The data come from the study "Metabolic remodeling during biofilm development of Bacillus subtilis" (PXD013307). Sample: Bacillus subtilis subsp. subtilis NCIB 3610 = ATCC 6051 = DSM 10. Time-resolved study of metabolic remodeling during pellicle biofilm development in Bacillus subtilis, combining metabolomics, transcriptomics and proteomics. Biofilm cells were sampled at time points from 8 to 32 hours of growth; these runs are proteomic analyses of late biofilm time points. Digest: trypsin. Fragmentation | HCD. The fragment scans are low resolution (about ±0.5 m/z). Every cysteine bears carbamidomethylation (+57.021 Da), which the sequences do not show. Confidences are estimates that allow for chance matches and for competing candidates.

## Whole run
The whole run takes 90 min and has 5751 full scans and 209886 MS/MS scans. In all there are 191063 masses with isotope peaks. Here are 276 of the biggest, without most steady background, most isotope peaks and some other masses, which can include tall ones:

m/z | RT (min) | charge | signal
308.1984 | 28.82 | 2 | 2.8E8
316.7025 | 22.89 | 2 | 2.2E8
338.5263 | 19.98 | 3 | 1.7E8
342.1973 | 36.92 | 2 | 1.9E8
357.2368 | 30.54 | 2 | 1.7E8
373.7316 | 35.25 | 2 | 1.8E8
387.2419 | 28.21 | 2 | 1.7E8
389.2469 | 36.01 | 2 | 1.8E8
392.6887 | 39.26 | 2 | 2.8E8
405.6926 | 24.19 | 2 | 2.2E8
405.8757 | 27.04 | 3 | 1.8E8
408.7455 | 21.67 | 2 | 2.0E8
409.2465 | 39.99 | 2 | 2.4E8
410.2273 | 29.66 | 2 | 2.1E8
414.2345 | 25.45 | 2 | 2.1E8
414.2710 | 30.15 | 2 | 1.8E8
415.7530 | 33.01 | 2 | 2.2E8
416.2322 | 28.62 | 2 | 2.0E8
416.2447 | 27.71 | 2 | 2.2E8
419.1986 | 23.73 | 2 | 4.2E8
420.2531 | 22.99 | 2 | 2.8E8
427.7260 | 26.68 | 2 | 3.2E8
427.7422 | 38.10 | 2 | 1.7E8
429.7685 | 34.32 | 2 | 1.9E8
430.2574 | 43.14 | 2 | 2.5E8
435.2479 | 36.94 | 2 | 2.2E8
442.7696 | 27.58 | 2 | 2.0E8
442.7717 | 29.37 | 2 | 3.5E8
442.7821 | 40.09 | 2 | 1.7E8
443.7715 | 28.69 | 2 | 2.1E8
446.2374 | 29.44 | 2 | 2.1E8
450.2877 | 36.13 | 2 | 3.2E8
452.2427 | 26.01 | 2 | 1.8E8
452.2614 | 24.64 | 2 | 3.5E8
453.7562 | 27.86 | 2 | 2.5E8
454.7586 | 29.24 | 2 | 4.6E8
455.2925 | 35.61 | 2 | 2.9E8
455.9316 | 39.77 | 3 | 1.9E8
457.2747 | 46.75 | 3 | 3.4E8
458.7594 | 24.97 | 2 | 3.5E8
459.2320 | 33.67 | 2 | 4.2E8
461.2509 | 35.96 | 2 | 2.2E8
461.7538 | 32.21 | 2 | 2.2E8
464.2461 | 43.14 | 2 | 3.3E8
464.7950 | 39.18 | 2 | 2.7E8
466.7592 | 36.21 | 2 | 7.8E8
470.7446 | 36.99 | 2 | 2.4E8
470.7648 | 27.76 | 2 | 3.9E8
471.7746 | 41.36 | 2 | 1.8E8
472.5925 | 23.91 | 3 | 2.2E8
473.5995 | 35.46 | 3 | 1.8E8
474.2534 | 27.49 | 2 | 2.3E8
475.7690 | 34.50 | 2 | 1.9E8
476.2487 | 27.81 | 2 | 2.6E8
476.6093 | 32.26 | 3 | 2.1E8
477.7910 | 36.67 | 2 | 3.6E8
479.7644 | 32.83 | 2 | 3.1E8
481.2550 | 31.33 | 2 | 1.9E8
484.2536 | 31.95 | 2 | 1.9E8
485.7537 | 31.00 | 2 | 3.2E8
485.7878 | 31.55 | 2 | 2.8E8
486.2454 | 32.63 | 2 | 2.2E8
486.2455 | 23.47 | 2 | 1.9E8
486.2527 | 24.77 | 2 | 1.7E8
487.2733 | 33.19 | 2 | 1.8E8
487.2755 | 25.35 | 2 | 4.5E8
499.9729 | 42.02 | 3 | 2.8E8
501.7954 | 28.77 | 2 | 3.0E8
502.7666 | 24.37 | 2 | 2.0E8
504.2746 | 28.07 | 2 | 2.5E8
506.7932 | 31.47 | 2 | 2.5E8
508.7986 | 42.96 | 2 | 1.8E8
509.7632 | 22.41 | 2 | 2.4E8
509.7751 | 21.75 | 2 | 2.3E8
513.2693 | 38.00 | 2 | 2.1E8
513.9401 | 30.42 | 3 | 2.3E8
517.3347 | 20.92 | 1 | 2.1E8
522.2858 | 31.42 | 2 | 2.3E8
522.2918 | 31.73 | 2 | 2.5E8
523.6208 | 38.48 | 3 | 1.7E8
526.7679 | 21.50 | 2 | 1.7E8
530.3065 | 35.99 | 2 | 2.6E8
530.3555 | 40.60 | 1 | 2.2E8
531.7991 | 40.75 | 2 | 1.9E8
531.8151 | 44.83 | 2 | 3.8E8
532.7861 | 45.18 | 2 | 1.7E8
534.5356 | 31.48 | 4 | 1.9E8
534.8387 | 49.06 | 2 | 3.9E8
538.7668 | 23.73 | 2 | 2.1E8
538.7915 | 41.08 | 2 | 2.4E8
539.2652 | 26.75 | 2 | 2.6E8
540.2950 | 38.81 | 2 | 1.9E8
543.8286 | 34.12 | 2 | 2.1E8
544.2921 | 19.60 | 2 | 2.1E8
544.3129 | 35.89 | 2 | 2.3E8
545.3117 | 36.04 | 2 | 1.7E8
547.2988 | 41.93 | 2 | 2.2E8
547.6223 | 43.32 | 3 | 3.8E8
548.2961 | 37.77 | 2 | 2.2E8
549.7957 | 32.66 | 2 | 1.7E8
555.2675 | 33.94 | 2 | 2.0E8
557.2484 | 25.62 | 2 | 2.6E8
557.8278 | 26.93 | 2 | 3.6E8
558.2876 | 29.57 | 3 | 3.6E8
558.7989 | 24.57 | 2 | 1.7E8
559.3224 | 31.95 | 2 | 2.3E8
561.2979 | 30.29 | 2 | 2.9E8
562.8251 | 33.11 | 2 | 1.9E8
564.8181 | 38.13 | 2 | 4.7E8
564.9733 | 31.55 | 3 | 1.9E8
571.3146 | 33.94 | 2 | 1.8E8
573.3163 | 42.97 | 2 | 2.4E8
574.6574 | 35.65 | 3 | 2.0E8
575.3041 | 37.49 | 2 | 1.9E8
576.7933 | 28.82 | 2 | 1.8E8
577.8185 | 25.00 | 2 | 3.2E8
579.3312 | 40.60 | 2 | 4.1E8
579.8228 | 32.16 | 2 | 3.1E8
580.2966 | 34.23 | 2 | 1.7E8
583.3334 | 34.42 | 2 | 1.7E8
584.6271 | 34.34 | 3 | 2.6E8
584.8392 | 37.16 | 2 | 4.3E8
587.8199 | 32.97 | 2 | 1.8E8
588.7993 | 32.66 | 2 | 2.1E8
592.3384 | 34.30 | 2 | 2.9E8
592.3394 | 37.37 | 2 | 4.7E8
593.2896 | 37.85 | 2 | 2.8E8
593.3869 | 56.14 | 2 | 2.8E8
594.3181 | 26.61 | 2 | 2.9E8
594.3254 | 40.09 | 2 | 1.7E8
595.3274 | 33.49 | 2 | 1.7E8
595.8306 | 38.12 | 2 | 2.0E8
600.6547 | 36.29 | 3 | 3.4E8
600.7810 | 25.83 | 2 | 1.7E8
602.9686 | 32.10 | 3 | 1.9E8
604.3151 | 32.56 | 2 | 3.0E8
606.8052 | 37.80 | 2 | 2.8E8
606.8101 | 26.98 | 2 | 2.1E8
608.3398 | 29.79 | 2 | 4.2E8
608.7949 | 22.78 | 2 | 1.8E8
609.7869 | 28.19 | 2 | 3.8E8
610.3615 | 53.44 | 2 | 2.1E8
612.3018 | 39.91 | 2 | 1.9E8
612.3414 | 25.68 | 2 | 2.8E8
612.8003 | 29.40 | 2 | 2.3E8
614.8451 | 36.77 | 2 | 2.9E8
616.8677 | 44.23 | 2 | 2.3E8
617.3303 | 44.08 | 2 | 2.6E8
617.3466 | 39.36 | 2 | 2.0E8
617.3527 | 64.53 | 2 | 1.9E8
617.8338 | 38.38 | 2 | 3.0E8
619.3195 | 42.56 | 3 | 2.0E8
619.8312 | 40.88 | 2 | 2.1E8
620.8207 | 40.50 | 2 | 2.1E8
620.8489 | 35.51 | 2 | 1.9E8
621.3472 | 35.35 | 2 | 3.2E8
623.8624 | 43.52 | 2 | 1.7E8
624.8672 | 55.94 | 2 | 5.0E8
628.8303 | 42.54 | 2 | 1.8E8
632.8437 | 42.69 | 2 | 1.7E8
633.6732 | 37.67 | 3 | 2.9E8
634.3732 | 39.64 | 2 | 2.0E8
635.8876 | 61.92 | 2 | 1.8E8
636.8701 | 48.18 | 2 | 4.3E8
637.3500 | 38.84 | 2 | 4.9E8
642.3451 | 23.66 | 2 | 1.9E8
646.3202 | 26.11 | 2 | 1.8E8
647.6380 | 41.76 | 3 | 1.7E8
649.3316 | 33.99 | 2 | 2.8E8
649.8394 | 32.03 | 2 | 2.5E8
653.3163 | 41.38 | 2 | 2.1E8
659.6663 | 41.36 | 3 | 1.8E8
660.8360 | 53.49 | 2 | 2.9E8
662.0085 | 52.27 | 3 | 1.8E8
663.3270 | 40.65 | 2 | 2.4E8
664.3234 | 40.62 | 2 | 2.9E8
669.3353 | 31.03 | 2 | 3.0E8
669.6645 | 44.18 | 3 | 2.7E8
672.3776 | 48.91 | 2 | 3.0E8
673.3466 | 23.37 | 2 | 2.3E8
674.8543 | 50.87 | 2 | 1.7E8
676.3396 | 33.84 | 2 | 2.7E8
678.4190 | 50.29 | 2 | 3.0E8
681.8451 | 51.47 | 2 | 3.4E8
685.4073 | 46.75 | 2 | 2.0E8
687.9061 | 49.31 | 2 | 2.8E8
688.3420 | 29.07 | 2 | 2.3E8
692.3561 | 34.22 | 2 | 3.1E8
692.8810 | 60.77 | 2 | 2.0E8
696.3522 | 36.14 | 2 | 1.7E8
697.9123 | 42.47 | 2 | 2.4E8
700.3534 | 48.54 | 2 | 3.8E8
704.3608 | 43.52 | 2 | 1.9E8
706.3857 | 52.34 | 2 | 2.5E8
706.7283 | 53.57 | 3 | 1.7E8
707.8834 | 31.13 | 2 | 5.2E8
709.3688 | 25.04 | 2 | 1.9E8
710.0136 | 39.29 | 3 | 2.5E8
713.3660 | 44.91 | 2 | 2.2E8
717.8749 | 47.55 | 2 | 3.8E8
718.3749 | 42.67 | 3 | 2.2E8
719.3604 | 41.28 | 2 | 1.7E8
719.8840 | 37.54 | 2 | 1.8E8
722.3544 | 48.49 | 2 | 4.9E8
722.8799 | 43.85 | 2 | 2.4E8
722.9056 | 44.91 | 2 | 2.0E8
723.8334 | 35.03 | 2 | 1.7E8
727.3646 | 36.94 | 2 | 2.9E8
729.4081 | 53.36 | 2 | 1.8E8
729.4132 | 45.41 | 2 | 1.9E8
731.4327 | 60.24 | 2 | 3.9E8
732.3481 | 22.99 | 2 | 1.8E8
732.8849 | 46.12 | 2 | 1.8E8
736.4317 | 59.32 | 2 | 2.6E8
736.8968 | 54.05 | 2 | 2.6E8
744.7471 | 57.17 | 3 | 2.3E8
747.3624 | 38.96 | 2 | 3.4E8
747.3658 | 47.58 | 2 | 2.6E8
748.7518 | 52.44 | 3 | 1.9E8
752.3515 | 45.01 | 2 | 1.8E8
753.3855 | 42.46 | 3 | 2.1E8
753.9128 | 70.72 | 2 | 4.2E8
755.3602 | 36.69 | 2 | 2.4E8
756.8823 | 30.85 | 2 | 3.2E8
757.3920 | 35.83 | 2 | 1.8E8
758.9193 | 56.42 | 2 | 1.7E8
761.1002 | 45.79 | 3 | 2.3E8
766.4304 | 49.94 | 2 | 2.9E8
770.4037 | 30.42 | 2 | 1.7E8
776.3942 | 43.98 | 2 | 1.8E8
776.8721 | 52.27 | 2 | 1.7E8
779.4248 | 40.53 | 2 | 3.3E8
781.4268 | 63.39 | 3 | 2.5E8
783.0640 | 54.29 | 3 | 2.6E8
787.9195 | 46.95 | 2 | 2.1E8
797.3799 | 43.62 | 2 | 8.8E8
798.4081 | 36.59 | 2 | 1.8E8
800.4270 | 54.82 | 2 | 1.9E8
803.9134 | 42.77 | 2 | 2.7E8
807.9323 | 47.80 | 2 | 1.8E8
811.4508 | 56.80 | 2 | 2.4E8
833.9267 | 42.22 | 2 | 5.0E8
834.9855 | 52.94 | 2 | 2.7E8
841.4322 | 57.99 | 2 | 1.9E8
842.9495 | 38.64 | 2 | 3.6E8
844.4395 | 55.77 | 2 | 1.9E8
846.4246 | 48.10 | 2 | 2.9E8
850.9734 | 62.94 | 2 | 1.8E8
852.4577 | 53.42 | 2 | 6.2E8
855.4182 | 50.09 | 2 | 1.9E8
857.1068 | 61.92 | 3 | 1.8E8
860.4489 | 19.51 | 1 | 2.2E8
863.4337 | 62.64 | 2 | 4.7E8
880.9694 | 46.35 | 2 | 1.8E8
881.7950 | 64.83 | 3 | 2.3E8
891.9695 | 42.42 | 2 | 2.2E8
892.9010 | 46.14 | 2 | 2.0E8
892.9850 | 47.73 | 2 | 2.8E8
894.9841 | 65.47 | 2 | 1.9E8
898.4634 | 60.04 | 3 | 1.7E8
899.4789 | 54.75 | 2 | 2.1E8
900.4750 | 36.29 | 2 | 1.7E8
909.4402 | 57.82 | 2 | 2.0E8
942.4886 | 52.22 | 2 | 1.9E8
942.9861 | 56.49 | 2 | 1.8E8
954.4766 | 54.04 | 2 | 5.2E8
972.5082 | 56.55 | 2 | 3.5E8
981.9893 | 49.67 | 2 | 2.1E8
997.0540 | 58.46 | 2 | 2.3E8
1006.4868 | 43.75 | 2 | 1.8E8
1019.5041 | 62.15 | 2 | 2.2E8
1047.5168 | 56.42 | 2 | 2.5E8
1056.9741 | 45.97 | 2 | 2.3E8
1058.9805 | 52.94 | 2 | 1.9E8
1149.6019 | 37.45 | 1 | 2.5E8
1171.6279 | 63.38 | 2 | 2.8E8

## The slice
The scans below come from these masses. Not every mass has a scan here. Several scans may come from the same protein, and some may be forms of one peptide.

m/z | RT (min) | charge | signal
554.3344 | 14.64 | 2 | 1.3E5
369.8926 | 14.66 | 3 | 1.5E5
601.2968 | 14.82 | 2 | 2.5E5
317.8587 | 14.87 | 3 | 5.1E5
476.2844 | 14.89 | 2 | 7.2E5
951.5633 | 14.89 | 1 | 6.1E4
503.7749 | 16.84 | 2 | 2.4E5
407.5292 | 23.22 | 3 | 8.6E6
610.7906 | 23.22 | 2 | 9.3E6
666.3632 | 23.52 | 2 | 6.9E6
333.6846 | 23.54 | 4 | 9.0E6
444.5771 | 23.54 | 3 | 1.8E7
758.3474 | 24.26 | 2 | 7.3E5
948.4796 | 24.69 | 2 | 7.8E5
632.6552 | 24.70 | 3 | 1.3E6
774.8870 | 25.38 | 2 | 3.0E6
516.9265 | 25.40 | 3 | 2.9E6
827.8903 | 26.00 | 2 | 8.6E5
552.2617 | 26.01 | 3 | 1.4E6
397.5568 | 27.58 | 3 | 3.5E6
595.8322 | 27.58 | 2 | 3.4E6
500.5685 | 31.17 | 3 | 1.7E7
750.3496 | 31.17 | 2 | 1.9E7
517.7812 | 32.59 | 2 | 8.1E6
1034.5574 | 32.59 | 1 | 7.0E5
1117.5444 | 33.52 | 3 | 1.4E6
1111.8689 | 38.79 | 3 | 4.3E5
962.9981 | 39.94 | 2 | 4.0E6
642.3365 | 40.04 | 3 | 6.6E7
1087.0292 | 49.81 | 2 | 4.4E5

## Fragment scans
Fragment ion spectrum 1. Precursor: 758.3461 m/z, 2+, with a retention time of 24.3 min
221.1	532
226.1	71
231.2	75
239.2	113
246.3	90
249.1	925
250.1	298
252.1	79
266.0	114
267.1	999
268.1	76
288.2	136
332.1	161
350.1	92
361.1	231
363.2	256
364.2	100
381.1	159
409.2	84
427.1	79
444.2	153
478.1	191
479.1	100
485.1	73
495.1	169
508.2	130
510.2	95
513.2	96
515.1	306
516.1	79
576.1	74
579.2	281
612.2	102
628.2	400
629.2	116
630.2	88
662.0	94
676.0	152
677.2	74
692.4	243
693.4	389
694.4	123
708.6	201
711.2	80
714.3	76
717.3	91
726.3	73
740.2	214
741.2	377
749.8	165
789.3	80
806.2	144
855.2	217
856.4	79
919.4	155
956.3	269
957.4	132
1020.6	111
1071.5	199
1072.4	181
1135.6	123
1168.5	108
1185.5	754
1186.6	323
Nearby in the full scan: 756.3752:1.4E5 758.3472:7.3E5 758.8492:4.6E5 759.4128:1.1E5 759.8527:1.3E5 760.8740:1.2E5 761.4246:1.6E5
Ranked matches:
1. EHNDTNILAM(+15.99)GER | secure, 99%
Protein: Putative sugar phosphate isomerase YwlF (ywlF, P39156)
Peak annotations: {"y3+": 361.1, "y4+": 508.2, "y6+": 692.4, "y9+": 1020.6, "y10+": 1135.6, "b2+": 267.1, "b3+": 381.1, "b6+": 711.2, "b2-H2O+": 249.1, "b3-H2O+": 363.2, "b4-H2O+": 478.1, "b7-H2O+": 806.2, "a2+": 239.2, "y5+ or b5-H2O+": 579.2, "y8+ or b8-H2O+": 919.4}

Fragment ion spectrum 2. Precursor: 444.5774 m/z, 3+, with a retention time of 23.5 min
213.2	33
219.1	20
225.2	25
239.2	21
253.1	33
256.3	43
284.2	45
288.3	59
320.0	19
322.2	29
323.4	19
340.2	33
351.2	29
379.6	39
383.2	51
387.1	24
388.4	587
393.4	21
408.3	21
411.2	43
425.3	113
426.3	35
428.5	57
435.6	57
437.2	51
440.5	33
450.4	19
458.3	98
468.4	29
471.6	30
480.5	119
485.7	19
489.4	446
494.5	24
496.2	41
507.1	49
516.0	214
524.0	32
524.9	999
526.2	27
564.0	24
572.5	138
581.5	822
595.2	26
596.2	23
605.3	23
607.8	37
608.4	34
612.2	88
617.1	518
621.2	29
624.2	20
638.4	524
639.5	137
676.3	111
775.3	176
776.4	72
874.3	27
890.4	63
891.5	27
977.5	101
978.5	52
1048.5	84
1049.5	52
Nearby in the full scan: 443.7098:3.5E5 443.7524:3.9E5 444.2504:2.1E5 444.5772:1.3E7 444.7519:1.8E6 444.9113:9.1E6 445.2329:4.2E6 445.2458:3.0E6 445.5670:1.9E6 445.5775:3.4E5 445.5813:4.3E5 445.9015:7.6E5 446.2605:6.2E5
Ranked matches:
1. VAIASDHGGVHIR | secure, 99%
Protein: Putative sugar phosphate isomerase YwlF (ywlF, P39156)
Peak annotations: {"y2+": 288.3, "y3+": 425.3, "y6+": 638.4, "y7+": 775.3, "y7++": 388.4, "y8+": 890.4, "y9+": 977.5, "y9++": 489.4, "y10+": 1048.5, "y10++": 524.9, "y11++": 581.5, "y12++": 617.1, "b3+": 284.2, "y9-H2O++": 480.5, "y10-H2O++": 516.0, "y11-H2O++": 572.5, "b7-H2O+": 676.3, "a3+": 256.3, "y3+ iso1": 426.3, "y6+ iso1": 639.5, "y7+ iso1": 776.4, "y8+ iso1": 891.5, "y9+ iso1": 978.5, "y10+ iso1": 1049.5}

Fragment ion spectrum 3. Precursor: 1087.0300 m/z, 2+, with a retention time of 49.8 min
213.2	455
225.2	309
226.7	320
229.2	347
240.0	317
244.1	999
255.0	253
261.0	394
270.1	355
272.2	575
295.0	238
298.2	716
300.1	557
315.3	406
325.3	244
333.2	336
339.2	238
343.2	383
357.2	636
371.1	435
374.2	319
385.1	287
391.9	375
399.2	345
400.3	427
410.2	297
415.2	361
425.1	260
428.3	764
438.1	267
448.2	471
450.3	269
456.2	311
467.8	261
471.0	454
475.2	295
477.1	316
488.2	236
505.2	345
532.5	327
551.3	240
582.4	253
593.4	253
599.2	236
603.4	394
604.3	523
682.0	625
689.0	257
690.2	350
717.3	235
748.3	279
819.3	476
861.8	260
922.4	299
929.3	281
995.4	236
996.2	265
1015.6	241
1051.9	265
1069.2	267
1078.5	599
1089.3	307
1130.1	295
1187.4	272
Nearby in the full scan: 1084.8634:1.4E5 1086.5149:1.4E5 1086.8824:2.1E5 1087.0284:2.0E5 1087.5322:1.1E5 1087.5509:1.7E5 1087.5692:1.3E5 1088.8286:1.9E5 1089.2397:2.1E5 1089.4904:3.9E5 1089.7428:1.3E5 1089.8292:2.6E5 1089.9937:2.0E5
Ranked matches:
1. KWIFEDAESTFESAGTNIK | secure, 98%
Protein: Uncharacterized membrane protein YvbJ (yvbJ, O32247)
Peak annotations: {"y3+": 374.2, "y4+": 475.2, "y5+": 532.5, "y6+": 603.4, "y7+": 690.2, "b2+": 315.3, "b3+": 428.3, "b2-NH3+": 298.2, "b3-H2O+": 410.2, "a3+": 400.3, "y8+ or b6+": 819.3}

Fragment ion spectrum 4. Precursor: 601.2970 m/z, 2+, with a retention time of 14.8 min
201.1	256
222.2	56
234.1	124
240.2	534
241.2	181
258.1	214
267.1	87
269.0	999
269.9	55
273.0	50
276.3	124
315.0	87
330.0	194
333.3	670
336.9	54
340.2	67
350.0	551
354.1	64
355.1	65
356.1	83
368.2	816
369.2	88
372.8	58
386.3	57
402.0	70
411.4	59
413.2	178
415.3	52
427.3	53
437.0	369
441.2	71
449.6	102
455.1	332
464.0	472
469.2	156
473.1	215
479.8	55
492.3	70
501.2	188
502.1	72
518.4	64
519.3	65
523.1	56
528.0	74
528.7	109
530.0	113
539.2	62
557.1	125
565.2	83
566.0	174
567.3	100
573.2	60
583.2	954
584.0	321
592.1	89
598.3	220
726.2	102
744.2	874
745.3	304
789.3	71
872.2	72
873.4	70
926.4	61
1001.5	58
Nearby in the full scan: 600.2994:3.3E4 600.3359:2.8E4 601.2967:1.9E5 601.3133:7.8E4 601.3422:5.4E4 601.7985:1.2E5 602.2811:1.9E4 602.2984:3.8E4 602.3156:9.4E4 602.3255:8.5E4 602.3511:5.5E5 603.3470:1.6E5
Ranked matches:
1. AEEKPAYHEK | secure, 99%
Protein: Spore coat protein O (cotO, O31622)
Peak annotations: {"y2+": 276.3, "y3+": 413.2, "y6+": 744.2, "y6++": 372.8, "y7++": 437.0, "y8+": 1001.5, "y8++": 501.2, "y9++": 566.0, "b2+": 201.1, "b3+": 330.0, "b7+": 789.3, "b8+": 926.4, "b8++": 464.0, "y2-H2O+": 258.1, "b4-NH3+": 441.2, "a6+": 598.3, "p-H2O++": 592.1, "y6+ iso1": 745.3}

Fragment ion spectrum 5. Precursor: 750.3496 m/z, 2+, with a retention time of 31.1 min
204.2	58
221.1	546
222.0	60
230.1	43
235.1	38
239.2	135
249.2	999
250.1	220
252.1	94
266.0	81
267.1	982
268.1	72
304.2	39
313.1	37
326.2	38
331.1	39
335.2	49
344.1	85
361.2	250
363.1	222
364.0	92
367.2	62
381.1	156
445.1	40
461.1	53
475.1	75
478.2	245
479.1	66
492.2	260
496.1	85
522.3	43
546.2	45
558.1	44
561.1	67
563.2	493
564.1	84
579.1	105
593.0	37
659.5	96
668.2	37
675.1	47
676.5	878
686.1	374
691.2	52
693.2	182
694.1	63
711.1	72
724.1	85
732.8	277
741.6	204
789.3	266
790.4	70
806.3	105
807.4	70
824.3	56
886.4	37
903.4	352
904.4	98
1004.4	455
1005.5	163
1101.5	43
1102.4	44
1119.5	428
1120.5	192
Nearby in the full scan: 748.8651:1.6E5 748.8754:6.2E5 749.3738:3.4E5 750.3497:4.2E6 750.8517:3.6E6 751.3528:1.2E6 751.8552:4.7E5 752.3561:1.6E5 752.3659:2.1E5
Compared with scan 1, this peptide measures about 15.99 Da lighter. Shared peaks include scan 1's b2+, b3+, b6+ and y3+. Shifted by that mass: scan 1's y4+ to 492.2, y6+ to 676.5, y9+ to 1004.4, y10+ to 1119.5.
Ranked matches:
1. EHNDTNILAMGER | secure, 99%
Protein: Putative sugar phosphate isomerase YwlF (ywlF, P39156)
Peak annotations: {"y2+": 304.2, "y3+": 361.2, "y4+": 492.2, "y5+": 563.2, "y6+": 676.5, "y7+": 789.3, "y8+": 903.4, "y9+": 1004.4, "y10+": 1119.5, "y12++": 686.1, "b2+": 267.1, "b3+": 381.1, "b4+": 496.1, "b6+": 711.1, "b7+": 824.3, "y3-NH3+": 344.1, "y4-NH3+": 475.1, "y5-NH3+": 546.2, "y8-NH3+": 886.4, "y10-H2O+": 1101.5, "y10-NH3+": 1102.4, "b3-H2O+": 363.1, "b4-H2O+": 478.2, "b5-H2O+": 579.1, "b6-H2O+": 693.2, "b7-H2O+": 806.3, "a2+": 239.2, "p-H2O++": 741.6, "y5+ iso1": 564.1, "y7+ iso1": 790.4, "y8+ iso1": 904.4, "y9+ iso1": 1005.5, "y10+ iso1": 1120.5}

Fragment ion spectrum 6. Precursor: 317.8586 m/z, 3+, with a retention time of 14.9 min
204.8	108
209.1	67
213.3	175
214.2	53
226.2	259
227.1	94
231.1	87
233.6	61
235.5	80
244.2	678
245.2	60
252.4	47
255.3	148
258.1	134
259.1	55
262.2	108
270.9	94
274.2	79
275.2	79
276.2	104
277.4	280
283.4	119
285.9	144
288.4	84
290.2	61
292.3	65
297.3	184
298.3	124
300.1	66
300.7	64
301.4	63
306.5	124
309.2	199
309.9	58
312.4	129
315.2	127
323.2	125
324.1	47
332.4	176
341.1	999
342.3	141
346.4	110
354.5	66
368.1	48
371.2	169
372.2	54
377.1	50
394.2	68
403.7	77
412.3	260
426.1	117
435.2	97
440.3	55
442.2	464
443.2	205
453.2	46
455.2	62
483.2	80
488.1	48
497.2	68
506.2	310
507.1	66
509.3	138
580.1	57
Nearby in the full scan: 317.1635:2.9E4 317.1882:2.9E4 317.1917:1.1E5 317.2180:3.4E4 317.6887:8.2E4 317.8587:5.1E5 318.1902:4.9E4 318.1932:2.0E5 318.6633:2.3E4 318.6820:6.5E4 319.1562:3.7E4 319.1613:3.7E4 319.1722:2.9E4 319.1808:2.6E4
Ranked matches:
1. KADKPAPPK | secure, 99%
Protein: Spore coat protein O (cotO, O31622)
Peak annotations: {"y2+": 244.2, "y3+": 341.1, "y5+": 509.3, "y5++": 255.3, "b3+": 315.2, "b5++": 270.9, "b6++": 306.5, "y2-H2O+": 226.2, "y3-H2O+": 323.2, "y4+ or y8++": 412.3}

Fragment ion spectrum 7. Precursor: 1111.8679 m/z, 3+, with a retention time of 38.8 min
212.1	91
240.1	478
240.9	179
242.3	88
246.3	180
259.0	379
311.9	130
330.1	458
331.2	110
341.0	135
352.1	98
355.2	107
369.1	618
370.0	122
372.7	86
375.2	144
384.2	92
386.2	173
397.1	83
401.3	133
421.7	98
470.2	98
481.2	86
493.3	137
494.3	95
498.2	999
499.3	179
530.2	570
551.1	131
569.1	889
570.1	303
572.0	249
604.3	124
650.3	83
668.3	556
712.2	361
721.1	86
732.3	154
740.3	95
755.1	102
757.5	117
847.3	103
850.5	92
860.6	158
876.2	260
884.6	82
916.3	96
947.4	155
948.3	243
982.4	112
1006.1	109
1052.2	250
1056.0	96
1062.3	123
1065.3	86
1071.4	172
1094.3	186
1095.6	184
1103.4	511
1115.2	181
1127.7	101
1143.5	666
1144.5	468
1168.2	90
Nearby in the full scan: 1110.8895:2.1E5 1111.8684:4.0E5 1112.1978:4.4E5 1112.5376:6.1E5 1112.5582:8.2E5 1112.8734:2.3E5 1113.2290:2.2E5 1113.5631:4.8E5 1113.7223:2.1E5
Ranked matches:
1. (-17.03)-QQEEAVAQDVLQEDQKPAAEPVSQQTQEAR | secure, 99%
Protein: Spore coat protein O (cotO, O31622)
Peak annotations: {"y3+": 375.2, "y5+": 604.3, "y6+": 732.3, "y8+": 947.4, "y10+": 1143.5, "y16++": 884.6, "b2+": 240.1, "b3+": 369.1, "b4+": 498.2, "b5+": 569.1, "b6+": 668.3, "b9+": 982.4, "b3-NH3+": 352.1, "b6-H2O+": 650.3, "a2+": 212.1, "a3+": 341.0, "a4+": 470.2, "b3+ iso1": 370.0, "b4+ iso1": 499.3, "b5+ iso1": 570.1}

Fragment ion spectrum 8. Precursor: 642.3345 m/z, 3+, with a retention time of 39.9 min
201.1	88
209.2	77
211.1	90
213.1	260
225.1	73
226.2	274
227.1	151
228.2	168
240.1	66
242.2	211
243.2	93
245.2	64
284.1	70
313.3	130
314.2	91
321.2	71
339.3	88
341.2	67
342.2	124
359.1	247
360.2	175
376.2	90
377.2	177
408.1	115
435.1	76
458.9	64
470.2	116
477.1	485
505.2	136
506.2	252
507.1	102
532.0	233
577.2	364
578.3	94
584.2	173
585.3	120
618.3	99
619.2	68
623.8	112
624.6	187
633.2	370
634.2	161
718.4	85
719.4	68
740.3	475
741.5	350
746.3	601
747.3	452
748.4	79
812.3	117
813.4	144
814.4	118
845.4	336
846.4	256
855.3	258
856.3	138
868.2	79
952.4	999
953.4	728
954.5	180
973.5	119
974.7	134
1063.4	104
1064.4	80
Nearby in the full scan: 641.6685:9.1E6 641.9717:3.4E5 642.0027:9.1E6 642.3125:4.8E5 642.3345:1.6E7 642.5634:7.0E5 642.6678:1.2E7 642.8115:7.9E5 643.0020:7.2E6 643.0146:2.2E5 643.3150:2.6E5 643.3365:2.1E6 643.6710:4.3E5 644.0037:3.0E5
Ranked matches:
1. KPLMYIVQPDYAETTR | secure, 99%
Protein: Spore coat protein O (cotO, O31622)
Peak annotations: {"y3+": 377.2, "y4+": 506.2, "y5+": 577.2, "y6+": 740.3, "y7+": 855.3, "y8+": 952.4, "y8++": 477.1, "b2+": 226.2, "b3+": 339.3, "b4+": 470.2, "b5+": 633.2, "b6+": 746.3, "b7+": 845.4, "b8+": 973.5, "y3-H2O+": 359.1, "y9-NH3+": 1063.4, "b2-NH3+": 209.2, "b3-H2O+": 321.2, "b10-H2O++": 584.2, "a6+": 718.4, "y4+ iso1": 507.1, "y5+ iso1": 578.3, "b5+ iso1": 634.2, "y7+ iso1": 856.3, "y8+ iso1": 953.4, "y9-NH3+ iso1": 1064.4}

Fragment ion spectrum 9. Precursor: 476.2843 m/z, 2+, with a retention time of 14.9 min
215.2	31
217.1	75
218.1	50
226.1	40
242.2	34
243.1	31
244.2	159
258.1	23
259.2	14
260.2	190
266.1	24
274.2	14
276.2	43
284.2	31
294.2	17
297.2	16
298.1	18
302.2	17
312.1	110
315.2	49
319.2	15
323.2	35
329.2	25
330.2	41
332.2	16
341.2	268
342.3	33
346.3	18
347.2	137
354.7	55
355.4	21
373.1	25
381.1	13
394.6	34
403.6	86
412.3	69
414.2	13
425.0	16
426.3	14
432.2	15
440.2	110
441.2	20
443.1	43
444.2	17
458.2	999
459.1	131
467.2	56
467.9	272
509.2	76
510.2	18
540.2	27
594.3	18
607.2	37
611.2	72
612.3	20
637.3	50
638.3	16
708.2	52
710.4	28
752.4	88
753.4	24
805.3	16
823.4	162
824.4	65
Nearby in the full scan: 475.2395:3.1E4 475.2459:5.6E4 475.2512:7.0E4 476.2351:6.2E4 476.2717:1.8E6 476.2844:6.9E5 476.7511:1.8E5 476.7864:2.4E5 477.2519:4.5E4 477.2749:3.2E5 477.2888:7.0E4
The same neutral mass as scan 6, in a different charge state and at about the same time. Shared peaks include scan 6's b3+, y2+, y3+ and y5+.
Ranked matches:
1. KADKPAPPK | secure, 99%
Protein: Spore coat protein O (cotO, O31622)
Peak annotations: {"y2+": 244.2, "y3+": 341.2, "y5+": 509.2, "y6+": 637.3, "y7+": 752.4, "y8+": 823.4, "b3+": 315.2, "b4+": 443.1, "b5+": 540.2, "b6+": 611.2, "b7+": 708.2, "y2-H2O+": 226.1, "y3-H2O+": 323.2, "b4+ iso1": 444.2, "y5+ iso1": 510.2, "b6+ iso1": 612.3, "y6+ iso1": 638.3, "y7+ iso1": 753.4, "y8+ iso1": 824.4}

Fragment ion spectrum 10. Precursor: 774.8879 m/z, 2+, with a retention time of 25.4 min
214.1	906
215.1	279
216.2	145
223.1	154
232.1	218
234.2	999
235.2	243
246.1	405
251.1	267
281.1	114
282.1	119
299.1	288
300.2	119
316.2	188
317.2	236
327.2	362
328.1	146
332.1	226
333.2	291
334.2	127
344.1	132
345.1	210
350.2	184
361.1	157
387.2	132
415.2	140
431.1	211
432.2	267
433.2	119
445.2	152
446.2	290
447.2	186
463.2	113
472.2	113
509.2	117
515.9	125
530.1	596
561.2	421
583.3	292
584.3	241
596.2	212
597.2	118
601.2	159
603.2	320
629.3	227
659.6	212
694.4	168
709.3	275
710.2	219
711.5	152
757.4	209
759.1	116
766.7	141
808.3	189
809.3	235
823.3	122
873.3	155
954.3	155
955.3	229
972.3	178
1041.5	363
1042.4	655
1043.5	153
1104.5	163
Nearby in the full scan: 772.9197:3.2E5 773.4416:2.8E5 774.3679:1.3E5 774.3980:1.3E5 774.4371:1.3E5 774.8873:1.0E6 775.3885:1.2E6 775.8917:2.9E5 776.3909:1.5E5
Ranked matches:
1. GSSLYSDQQHLVSK | secure, 99%
Protein: Uncharacterized membrane protein YvbJ (yvbJ, O32247)
Peak annotations: {"y2+": 234.2, "y3+": 333.2, "y4+": 446.2, "y5+": 583.3, "y8+": 954.3, "y9+": 1041.5, "y10++": 603.2, "b3+": 232.1, "b4+": 345.1, "b3-H2O+": 214.1, "b4-H2O+": 327.2, "a4+": 317.2}

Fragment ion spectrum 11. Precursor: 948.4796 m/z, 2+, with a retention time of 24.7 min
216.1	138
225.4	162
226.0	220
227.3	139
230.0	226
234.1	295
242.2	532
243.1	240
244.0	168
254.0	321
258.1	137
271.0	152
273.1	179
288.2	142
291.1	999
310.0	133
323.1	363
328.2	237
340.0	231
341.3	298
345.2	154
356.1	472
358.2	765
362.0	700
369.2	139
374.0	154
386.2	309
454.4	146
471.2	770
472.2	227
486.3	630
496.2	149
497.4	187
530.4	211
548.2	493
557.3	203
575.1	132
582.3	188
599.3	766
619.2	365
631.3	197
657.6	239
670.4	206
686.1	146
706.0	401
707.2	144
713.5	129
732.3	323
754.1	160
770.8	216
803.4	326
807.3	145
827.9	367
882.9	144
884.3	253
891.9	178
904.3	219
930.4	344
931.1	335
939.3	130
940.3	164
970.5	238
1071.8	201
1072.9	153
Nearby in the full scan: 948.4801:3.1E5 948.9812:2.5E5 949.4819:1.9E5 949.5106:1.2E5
Ranked matches:
1. IKNDKPETYTSAWAGSK | secure, 99%
Protein: Uncharacterized membrane protein YvbJ (yvbJ, O32247)
Peak annotations: {"y2+": 234.1, "y3+": 291.1, "y4+": 362.0, "y5+": 548.2, "y6+": 619.2, "y9+": 970.5, "y13++": 713.5, "y14++": 770.8, "y15++": 827.9, "y16++": 891.9, "b2+": 242.2, "b3+": 356.1, "b4+": 471.2, "b5+": 599.3, "b14++": 803.4, "y2-H2O+": 216.1, "b5-NH3+": 582.3, "a3+": 328.2, "y8+ or b7-H2O+": 807.3, "p-H2O++": 939.3, "b4+ iso1": 472.2}

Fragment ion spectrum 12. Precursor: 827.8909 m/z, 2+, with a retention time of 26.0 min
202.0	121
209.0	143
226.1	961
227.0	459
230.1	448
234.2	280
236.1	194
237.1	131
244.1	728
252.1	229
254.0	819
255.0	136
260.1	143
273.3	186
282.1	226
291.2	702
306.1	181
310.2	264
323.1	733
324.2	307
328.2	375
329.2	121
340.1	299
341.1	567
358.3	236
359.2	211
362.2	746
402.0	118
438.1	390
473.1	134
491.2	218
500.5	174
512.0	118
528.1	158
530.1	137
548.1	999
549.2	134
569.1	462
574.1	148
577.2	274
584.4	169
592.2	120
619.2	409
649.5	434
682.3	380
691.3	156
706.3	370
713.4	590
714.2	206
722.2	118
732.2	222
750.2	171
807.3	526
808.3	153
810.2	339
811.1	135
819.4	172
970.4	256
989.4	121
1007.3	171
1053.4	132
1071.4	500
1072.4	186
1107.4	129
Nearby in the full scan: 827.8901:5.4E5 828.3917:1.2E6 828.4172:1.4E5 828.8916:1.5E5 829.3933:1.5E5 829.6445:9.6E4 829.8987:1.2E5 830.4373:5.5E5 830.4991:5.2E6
Relative to scan 11, the neutral mass is about 241.18 Da lighter. Shared peaks include scan 11's y2+, y3+, y4+, y5+, y6+, y9+ and y13++. Moved by the same mass: scan 11's b4+ to 230.1 (b2+ here), b5+ to 358.3 (b3+ here).
Ranked matches:
1. NDKPETYTSAWAGSK | secure, 99%
Protein: Uncharacterized membrane protein YvbJ (yvbJ, O32247)
Peak annotations: {"y2+": 234.2, "y3+": 291.2, "y4+": 362.2, "y5+": 548.1, "y6+": 619.2, "y7+": 706.3, "y8+": 807.3, "y9+": 970.4, "y10+": 1071.4, "y12++": 649.5, "y13++": 713.4, "b2+": 230.1, "b3+": 358.3, "b5+": 584.4, "b10+": 1107.4, "y5-H2O+": 530.1, "y10-H2O+": 1053.4, "b3-H2O+": 340.1, "b3-NH3+": 341.1, "b4-NH3+": 438.1, "a2+": 202.0, "y5+ iso1": 549.2, "y8+ iso1": 808.3, "y10+ iso1": 1072.4}

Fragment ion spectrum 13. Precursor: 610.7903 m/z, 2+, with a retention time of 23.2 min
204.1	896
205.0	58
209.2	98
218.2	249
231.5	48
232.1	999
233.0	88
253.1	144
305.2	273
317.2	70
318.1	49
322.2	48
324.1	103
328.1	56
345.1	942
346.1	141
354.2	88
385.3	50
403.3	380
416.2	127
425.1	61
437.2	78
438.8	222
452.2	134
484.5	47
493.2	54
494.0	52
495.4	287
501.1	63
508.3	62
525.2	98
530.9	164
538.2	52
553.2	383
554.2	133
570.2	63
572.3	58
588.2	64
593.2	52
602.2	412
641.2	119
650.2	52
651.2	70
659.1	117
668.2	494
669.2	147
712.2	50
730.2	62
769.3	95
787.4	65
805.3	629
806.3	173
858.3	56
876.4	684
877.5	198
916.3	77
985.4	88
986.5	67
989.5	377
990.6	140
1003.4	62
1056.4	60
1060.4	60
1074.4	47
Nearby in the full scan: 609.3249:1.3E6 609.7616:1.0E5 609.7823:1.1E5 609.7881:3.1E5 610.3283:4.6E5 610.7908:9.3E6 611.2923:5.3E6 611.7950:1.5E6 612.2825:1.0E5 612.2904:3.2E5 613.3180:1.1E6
Ranked matches:
1. CALAHDTFSAK | secure, 99%
Protein: Putative sugar phosphate isomerase YwlF (ywlF, P39156)
Peak annotations: {"y2+": 218.2, "y3+": 305.2, "y4+": 452.2, "y7+": 805.3, "y7++": 403.3, "y8+": 876.4, "y8++": 438.8, "y9+": 989.5, "y9++": 495.4, "y10+": 1060.4, "y10++": 530.9, "b2+": 232.1, "b3+": 345.1, "b4+": 416.2, "b7+": 769.3, "b8+": 916.3, "b9+": 1003.4, "b10+": 1074.4, "y7-H2O+": 787.4, "y8-H2O+": 858.3, "b9-H2O+": 985.4, "b10-H2O+": 1056.4, "a2+": 204.1, "a3+": 317.2, "a5+": 525.2, "y5+ or b5+": 553.2, "y6+ or b6+": 668.2, "p-H2O++": 602.2, "y7+ iso1": 806.3, "y8+ iso1": 877.5, "b9-H2O+ iso1": 986.5, "y9+ iso1": 990.6}

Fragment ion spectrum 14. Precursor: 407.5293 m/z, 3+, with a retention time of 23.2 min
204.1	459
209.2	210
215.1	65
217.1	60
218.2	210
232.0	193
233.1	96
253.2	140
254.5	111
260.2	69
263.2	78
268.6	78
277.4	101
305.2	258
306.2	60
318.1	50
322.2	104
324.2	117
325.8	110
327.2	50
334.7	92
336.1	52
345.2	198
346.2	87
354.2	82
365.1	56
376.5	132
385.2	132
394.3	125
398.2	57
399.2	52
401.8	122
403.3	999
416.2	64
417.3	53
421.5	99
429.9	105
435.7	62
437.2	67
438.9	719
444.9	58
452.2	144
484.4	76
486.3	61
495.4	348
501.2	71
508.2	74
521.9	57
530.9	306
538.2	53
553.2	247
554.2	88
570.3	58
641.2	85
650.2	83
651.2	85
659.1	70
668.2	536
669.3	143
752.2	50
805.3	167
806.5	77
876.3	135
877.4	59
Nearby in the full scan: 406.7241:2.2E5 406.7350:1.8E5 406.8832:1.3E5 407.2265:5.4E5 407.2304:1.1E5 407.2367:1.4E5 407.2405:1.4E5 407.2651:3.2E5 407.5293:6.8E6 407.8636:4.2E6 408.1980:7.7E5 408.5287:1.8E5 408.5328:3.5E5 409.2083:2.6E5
Same neutral mass as scan 13, at another charge and at about the same time. The peaks in common include that scan's y3+, y4+, y7+, y7++, y8+, y8++, y9++ and y10++.
Ranked matches:
1. CALAHDTFSAK | secure, 99%
Protein: Putative sugar phosphate isomerase YwlF (ywlF, P39156)
Peak annotations: {"y2+": 218.2, "y3+": 305.2, "y4+": 452.2, "y7+": 805.3, "y7++": 403.3, "y8+": 876.3, "y8++": 438.9, "y9++": 495.4, "y10++": 530.9, "y10+++": 354.2, "b2+": 232.0, "b3+": 345.2, "b4+": 416.2, "b7++": 385.2, "b3-H2O+": 327.2, "a2+": 204.1, "y5++ or b5++": 277.4, "b6-H2O++ or y6-H2O++": 325.8, "b6++ or y6++": 334.7, "b5+ or y5+": 553.2, "y6+ or b6+": 668.2, "p-H2O+++": 401.8, "y7+ iso1": 806.5, "y8+ iso1": 877.4}

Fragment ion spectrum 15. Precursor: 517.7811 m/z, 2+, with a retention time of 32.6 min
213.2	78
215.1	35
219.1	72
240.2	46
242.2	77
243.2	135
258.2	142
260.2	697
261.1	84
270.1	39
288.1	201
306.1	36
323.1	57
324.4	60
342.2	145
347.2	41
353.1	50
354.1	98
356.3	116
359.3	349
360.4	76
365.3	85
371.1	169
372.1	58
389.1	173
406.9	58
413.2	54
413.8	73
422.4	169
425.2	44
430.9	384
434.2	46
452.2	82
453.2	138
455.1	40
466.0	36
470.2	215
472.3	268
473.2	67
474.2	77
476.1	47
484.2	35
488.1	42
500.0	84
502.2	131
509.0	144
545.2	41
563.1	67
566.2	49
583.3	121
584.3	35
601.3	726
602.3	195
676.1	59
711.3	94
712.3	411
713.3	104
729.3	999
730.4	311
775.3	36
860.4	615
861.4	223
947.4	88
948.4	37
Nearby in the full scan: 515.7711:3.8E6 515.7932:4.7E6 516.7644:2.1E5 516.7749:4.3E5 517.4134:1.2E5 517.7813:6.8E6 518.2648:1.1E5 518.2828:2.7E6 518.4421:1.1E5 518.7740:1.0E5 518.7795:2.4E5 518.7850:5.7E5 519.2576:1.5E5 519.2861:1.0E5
Ranked matches:
1. SSMQEIVIK | secure, 99%
Protein: Spore coat protein O (cotO, O31622)
Peak annotations: {"y2+": 260.2, "y3+": 359.3, "y4+": 472.3, "y5+": 601.3, "y6+": 729.3, "y6++": 365.3, "y7+": 860.4, "y7++": 430.9, "y8+": 947.4, "y8++": 474.2, "b3+": 306.1, "b4+": 434.2, "b5+": 563.1, "b6+": 676.1, "b7+": 775.3, "y2-H2O+": 242.2, "y2-NH3+": 243.2, "y3-NH3+": 342.2, "y5-H2O+": 583.3, "y6-H2O+": 711.3, "y6-H2O++": 356.3, "b3-H2O+": 288.1, "b5-H2O+": 545.2, "p-H2O++": 509.0, "y3+ iso1": 360.4, "y4+ iso1": 473.2, "y5+ iso1": 602.3, "y6+ iso1": 730.4, "y7+ iso1": 861.4, "y8+ iso1": 948.4}

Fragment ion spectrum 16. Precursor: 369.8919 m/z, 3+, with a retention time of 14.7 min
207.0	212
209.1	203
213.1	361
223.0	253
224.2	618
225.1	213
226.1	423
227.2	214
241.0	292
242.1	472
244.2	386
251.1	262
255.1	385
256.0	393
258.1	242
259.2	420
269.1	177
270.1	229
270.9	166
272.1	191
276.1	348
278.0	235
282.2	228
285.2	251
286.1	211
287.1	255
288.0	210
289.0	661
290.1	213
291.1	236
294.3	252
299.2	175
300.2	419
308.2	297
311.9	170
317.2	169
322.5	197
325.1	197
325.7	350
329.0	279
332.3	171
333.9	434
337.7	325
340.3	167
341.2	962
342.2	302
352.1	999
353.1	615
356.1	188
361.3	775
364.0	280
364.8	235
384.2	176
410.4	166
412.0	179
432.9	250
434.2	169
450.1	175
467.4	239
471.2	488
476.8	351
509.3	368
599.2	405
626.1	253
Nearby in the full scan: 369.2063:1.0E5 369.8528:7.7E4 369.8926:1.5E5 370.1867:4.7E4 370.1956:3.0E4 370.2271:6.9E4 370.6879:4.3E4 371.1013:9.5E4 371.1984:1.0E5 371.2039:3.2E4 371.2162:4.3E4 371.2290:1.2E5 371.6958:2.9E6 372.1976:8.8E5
Compared with scan 9, the neutral mass is about 156.10 Da heavier. Recurring here: that scan's y2+, y3+ and y5+. Moved by the same mass: scan 9's b3+ to 471.2 (b4+ here).
Ranked matches:
1. RKADKPAPPK | secure, 99%
Protein: Spore coat protein O (cotO, O31622)
Peak annotations: {"y2+": 244.2, "y3+": 341.2, "y5+": 509.3, "y5++": 255.1, "b2+": 285.2, "b3+": 356.1, "b4+": 471.2, "b5++": 300.2, "b7++": 384.2, "b8++": 432.9, "y2-H2O+": 226.1, "y4+ or y8++": 412.0, "p-H2O+++": 364.0}

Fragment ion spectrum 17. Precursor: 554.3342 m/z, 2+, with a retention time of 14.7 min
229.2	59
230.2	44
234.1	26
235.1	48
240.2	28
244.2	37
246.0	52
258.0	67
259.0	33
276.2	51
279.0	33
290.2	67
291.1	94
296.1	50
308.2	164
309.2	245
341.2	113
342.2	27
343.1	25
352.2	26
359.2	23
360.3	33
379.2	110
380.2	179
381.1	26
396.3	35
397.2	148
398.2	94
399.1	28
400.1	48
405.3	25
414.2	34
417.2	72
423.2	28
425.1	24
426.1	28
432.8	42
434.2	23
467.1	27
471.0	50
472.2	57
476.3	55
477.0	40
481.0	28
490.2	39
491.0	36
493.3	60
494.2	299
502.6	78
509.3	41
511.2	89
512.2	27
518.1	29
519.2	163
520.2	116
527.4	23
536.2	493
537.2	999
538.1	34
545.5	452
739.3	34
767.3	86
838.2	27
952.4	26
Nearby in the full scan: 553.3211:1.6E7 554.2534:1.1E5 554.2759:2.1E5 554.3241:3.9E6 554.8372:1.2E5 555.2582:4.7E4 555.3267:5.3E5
Same neutral mass as scan 16, at another charge and at about the same time. The peaks in common include that scan's y2+, y3+ and y5+.
Ranked matches:
1. RKADKPAPPK | probable, 90%
Protein: Spore coat protein O (cotO, O31622)
Peak annotations: {"y2+": 244.2, "y3+": 341.2, "y5+": 509.3, "b7+": 767.3, "p-H2O++": 545.5}

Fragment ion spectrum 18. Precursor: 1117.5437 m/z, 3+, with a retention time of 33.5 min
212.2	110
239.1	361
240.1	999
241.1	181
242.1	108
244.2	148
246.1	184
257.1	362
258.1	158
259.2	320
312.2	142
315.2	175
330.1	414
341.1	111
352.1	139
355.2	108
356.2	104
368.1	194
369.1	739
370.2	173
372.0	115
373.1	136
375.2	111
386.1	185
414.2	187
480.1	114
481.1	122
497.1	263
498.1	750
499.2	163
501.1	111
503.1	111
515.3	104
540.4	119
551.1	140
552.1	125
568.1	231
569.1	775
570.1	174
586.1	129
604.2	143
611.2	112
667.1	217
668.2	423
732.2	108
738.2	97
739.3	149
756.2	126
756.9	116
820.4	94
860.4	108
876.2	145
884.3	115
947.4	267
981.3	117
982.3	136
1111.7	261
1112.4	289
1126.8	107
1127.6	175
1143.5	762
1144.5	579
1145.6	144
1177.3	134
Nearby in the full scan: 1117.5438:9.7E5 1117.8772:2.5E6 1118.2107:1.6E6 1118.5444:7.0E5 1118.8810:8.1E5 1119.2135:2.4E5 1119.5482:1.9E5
Relative to scan 7, this peptide measures about 17.03 Da heavier. Shared peaks include scan 7's y3+, y5+, y6+, y8+ and y10+. Shifted by that mass: that scan's b2+ to 257.1, b3+ to 386.1, b4+ to 515.3, b5+ to 586.1.
Ranked matches:
1. QQEEAVAQDVLQEDQKPAAEPVSQQTQEAR | secure, 99%
Protein: Spore coat protein O (cotO, O31622)
Peak annotations: {"y2+": 246.1, "y3+": 375.2, "y4+": 503.1, "y5+": 604.2, "y6+": 732.2, "y7+": 860.4, "y8+": 947.4, "y10+": 1143.5, "y15++": 820.4, "b2+": 257.1, "b3+": 386.1, "b4+": 515.3, "b5+": 586.1, "b2-H2O+": 239.1, "b2-NH3+": 240.1, "b3-H2O+": 368.1, "b3-NH3+": 369.1, "b4-H2O+": 497.1, "b4-NH3+": 498.1, "b6-NH3+": 668.2, "b7-NH3+": 739.3, "b8+ or y16++": 884.3, "p-H2O+++": 1111.7, "b3-NH3+ iso1": 370.2, "b4-NH3+ iso1": 499.2, "y10+ iso1": 1144.5}

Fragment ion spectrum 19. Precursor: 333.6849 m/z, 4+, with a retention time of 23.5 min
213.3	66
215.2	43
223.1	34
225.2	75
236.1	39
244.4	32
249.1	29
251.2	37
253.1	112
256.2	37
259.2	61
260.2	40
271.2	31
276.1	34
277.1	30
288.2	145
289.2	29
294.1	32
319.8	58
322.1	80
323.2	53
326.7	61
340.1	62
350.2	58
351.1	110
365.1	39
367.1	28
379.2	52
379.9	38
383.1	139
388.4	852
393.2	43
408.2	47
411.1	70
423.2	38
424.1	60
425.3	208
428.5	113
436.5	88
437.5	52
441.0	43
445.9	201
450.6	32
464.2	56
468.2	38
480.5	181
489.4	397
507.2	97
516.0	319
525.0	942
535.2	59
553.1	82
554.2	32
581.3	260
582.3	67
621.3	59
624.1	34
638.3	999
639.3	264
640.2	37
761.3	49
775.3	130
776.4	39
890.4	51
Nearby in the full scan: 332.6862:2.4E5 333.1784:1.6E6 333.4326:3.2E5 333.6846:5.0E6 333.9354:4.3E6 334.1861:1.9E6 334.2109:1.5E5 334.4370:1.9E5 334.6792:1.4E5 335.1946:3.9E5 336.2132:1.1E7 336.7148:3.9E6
The same neutral mass as scan 2, in a different charge state and at about the same time. Shared peaks include that scan's y2+, y3+, y6+, y7+, y7++, y8+, y9++ and y10++.
Ranked matches:
1. VAIASDHGGVHIR | secure, 99%
Protein: Putative sugar phosphate isomerase YwlF (ywlF, P39156)
Peak annotations: {"y2+": 288.2, "y3+": 425.3, "y5+": 581.3, "y6+": 638.3, "y6++": 319.8, "y7+": 775.3, "y7++": 388.4, "y8+": 890.4, "y8++": 445.9, "y9++": 489.4, "y10++": 525.0, "y4-NH3+": 507.2, "a3+": 256.2, "y5+ iso1": 582.3, "y6+ iso1": 639.3, "y7+ iso1": 776.4}

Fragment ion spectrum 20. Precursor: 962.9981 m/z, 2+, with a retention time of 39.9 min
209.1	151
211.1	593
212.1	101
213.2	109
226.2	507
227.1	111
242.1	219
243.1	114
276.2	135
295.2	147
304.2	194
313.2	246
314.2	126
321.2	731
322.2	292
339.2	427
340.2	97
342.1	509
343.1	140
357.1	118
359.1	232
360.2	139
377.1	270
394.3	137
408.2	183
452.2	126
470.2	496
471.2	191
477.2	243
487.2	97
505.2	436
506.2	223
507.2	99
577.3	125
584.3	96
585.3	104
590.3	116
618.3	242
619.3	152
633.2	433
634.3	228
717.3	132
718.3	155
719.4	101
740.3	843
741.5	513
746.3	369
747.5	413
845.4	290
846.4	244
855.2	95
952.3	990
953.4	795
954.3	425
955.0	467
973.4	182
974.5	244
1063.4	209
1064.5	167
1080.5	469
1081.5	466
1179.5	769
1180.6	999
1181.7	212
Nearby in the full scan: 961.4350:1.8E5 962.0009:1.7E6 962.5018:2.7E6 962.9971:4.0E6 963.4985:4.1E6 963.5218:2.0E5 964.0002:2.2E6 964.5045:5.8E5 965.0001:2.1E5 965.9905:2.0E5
Same neutral mass as scan 8, in a different charge state and at about the same time. Shared peaks include scan 8's b7+, b8+, y3+, y4+, y5+, y6+, y7+ and y8+.
Ranked matches:
1. KPLMYIVQPDYAETTR | secure, 99%
Protein: Spore coat protein O (cotO, O31622)
Peak annotations: {"y2+": 276.2, "y3+": 377.1, "y4+": 506.2, "y5+": 577.3, "y6+": 740.3, "y7+": 855.2, "y8+": 952.3, "y9+": 1080.5, "y10+": 1179.5, "y10++": 590.3, "b2+": 226.2, "b3+": 339.2, "b4+": 470.2, "b5+": 633.2, "b6+": 746.3, "b7+": 845.4, "b8+": 973.4, "y3-H2O+": 359.1, "y9-NH3+": 1063.4, "b2-NH3+": 209.1, "b3-H2O+": 321.2, "b4-H2O+": 452.2, "a6+": 718.3, "p-NH3++": 955.0, "b4+ iso1": 471.2, "y4+ iso1": 507.2, "b5+ iso1": 634.3, "y6+ iso1": 741.5, "y9-NH3+ iso1": 1064.5}

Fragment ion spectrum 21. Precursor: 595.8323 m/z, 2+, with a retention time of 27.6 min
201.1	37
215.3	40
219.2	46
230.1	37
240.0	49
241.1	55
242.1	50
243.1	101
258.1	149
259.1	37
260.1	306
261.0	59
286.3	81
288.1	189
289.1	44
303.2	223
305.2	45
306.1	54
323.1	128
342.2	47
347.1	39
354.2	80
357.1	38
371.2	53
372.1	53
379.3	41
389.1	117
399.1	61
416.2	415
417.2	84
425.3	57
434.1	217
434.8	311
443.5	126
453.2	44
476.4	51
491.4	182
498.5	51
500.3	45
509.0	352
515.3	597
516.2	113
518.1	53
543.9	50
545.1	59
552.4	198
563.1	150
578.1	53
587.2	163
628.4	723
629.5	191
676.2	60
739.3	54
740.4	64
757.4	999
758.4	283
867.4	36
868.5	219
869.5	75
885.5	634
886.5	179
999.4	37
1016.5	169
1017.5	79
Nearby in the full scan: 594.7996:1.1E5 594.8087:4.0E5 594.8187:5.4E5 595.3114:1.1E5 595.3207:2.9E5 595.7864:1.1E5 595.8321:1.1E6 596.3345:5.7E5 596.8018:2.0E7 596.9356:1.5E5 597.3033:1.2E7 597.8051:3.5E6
Compared with scan 15, the neutral mass is about 156.10 Da heavier. The peaks in common include scan 15's b3+, b4+, b5+ and b6+. Moved by the same mass: that scan's y2+ to 416.2 (y3+ here), y3+ to 515.3 (y4+ here), y4+ to 628.4 (y5+ here), y5+ to 757.4 (y6+ here), y6+ to 885.5 (y7+ here).
Ranked matches:
1. SSMQEIVIKR | secure, 99%
Protein: Spore coat protein O (cotO, O31622)
Peak annotations: {"y2+": 303.2, "y3+": 416.2, "y4+": 515.3, "y5+": 628.4, "y6+": 757.4, "y6++": 379.3, "y7+": 885.5, "y7++": 443.5, "y9++": 552.4, "b3+": 306.1, "b4+": 434.1, "b5+": 563.1, "b6+": 676.2, "y3-NH3+": 399.1, "y6-NH3+": 740.4, "y7-H2O+": 867.4, "y7-NH3+": 868.5, "b3-H2O+": 288.1, "b5-H2O+": 545.1, "y8++ or b9++": 509.0, "y8+ or b9+": 1016.5, "y3+ iso1": 417.2, "y4+ iso1": 516.2, "y5+ iso1": 629.5, "y6+ iso1": 758.4, "y7-NH3+ iso1": 869.5, "y7+ iso1": 886.5}

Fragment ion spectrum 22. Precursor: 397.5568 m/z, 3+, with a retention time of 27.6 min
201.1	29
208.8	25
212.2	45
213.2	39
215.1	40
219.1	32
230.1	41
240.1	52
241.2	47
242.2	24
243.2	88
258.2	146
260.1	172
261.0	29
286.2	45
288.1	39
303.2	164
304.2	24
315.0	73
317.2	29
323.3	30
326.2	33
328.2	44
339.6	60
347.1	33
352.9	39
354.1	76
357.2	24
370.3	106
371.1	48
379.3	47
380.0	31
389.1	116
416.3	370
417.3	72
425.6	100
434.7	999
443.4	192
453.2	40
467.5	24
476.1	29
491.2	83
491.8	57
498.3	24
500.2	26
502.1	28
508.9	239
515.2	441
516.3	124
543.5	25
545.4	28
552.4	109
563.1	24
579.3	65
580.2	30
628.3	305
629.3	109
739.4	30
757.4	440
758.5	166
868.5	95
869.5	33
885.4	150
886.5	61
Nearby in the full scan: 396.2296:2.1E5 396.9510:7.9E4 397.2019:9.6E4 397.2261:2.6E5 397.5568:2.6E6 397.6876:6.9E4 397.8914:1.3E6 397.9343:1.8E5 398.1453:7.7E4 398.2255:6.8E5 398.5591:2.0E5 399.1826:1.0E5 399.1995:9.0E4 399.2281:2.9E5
Same neutral mass as scan 21, in a different charge state and at about the same time. Shared peaks include scan 21's y2+, y3+, y4+, y5+, y6+, y7+, y7++ and y9++.
Ranked matches:
1. SSMQEIVIKR | secure, 99%
Protein: Spore coat protein O (cotO, O31622)
Peak annotations: {"y2+": 303.2, "y3+": 416.3, "y4+": 515.2, "y4++": 258.2, "y5+": 628.3, "y6+": 757.4, "y7+": 885.4, "y7++": 443.4, "y9++": 552.4, "b5+": 563.1, "y6-H2O++": 370.3, "y7-NH3+": 868.5, "b3-H2O+": 288.1, "y8++ or b9++": 508.9, "y3+ iso1": 417.3, "y4+ iso1": 516.3, "y5+ iso1": 629.3, "y6+ iso1": 758.5, "y7-NH3+ iso1": 869.5, "y7+ iso1": 886.5}

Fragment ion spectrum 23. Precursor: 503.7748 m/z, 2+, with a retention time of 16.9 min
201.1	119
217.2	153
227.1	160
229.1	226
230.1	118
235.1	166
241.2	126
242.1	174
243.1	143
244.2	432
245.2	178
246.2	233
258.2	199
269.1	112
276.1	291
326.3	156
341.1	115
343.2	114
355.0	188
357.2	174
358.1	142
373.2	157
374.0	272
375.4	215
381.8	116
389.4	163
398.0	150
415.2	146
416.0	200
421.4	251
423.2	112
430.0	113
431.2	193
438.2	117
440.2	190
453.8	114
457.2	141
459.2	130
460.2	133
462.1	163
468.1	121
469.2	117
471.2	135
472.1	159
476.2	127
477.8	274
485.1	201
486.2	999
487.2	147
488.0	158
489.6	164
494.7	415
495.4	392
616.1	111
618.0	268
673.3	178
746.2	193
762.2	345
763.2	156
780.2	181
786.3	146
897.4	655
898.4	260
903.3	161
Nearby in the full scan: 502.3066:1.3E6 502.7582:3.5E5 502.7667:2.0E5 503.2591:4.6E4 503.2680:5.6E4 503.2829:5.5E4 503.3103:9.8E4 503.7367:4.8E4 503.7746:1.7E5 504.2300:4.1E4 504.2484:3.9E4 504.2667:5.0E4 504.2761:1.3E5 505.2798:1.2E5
Ranked matches: none found

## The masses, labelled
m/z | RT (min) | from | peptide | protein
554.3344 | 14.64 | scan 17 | RKADKPAPPK | cotO
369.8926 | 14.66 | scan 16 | RKADKPAPPK | cotO
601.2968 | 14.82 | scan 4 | AEEKPAYHEK | cotO
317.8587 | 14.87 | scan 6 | KADKPAPPK | cotO
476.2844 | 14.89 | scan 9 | KADKPAPPK | cotO
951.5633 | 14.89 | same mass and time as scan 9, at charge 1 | KADKPAPPK | cotO
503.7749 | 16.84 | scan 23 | unknown | -
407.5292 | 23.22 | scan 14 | CALAHDTFSAK | ywlF
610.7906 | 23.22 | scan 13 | CALAHDTFSAK | ywlF
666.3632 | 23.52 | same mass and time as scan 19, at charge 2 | VAIASDHGGVHIR | ywlF
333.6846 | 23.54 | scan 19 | VAIASDHGGVHIR | ywlF
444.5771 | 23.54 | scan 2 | VAIASDHGGVHIR | ywlF
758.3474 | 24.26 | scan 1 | EHNDTNILAM(+15.99)GER | ywlF
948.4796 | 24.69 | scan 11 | IKNDKPETYTSAWAGSK | yvbJ
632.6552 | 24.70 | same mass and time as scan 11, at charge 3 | IKNDKPETYTSAWAGSK | yvbJ
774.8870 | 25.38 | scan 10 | GSSLYSDQQHLVSK | yvbJ
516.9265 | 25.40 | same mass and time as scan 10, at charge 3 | GSSLYSDQQHLVSK | yvbJ
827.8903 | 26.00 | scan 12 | NDKPETYTSAWAGSK | yvbJ
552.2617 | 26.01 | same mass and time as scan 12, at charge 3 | NDKPETYTSAWAGSK | yvbJ
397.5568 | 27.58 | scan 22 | SSMQEIVIKR | cotO
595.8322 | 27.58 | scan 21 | SSMQEIVIKR | cotO
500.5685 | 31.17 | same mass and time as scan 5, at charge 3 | EHNDTNILAMGER | ywlF
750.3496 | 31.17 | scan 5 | EHNDTNILAMGER | ywlF
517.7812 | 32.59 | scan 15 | SSMQEIVIK | cotO
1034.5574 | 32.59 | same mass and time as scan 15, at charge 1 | SSMQEIVIK | cotO
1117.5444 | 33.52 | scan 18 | QQEEAVAQDVLQEDQKPAAEPVSQQTQEAR | cotO
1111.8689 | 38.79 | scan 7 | (-17.03)-QQEEAVAQDVLQEDQKPAAEPVSQQTQEAR | cotO
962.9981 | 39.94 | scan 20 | KPLMYIVQPDYAETTR | cotO
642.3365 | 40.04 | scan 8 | KPLMYIVQPDYAETTR | cotO
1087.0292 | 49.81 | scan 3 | KWIFEDAESTFESAGTNIK | yvbJ

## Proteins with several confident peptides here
- Scans 1, 2, 5, 13, 14 and 19: 3 peptides of Putative sugar phosphate isomerase YwlF (ywlF, P39156). These scans cover residues 3-15, 84-94 and 98-110 of its 149 residues.
- Scans 3, 10, 11 and 12: 4 peptides of Uncharacterized membrane protein YvbJ (yvbJ, O32247). These scans cover residues 443-461, 463-479 and 526-539 of its 605 residues.
- Scans 4, 6, 7, 8, 9, 15, 16, 17, 18, 20, 21 and 22: 7 peptides of Spore coat protein O (cotO, O31622). These scans cover residues 13-87 of its 227 residues.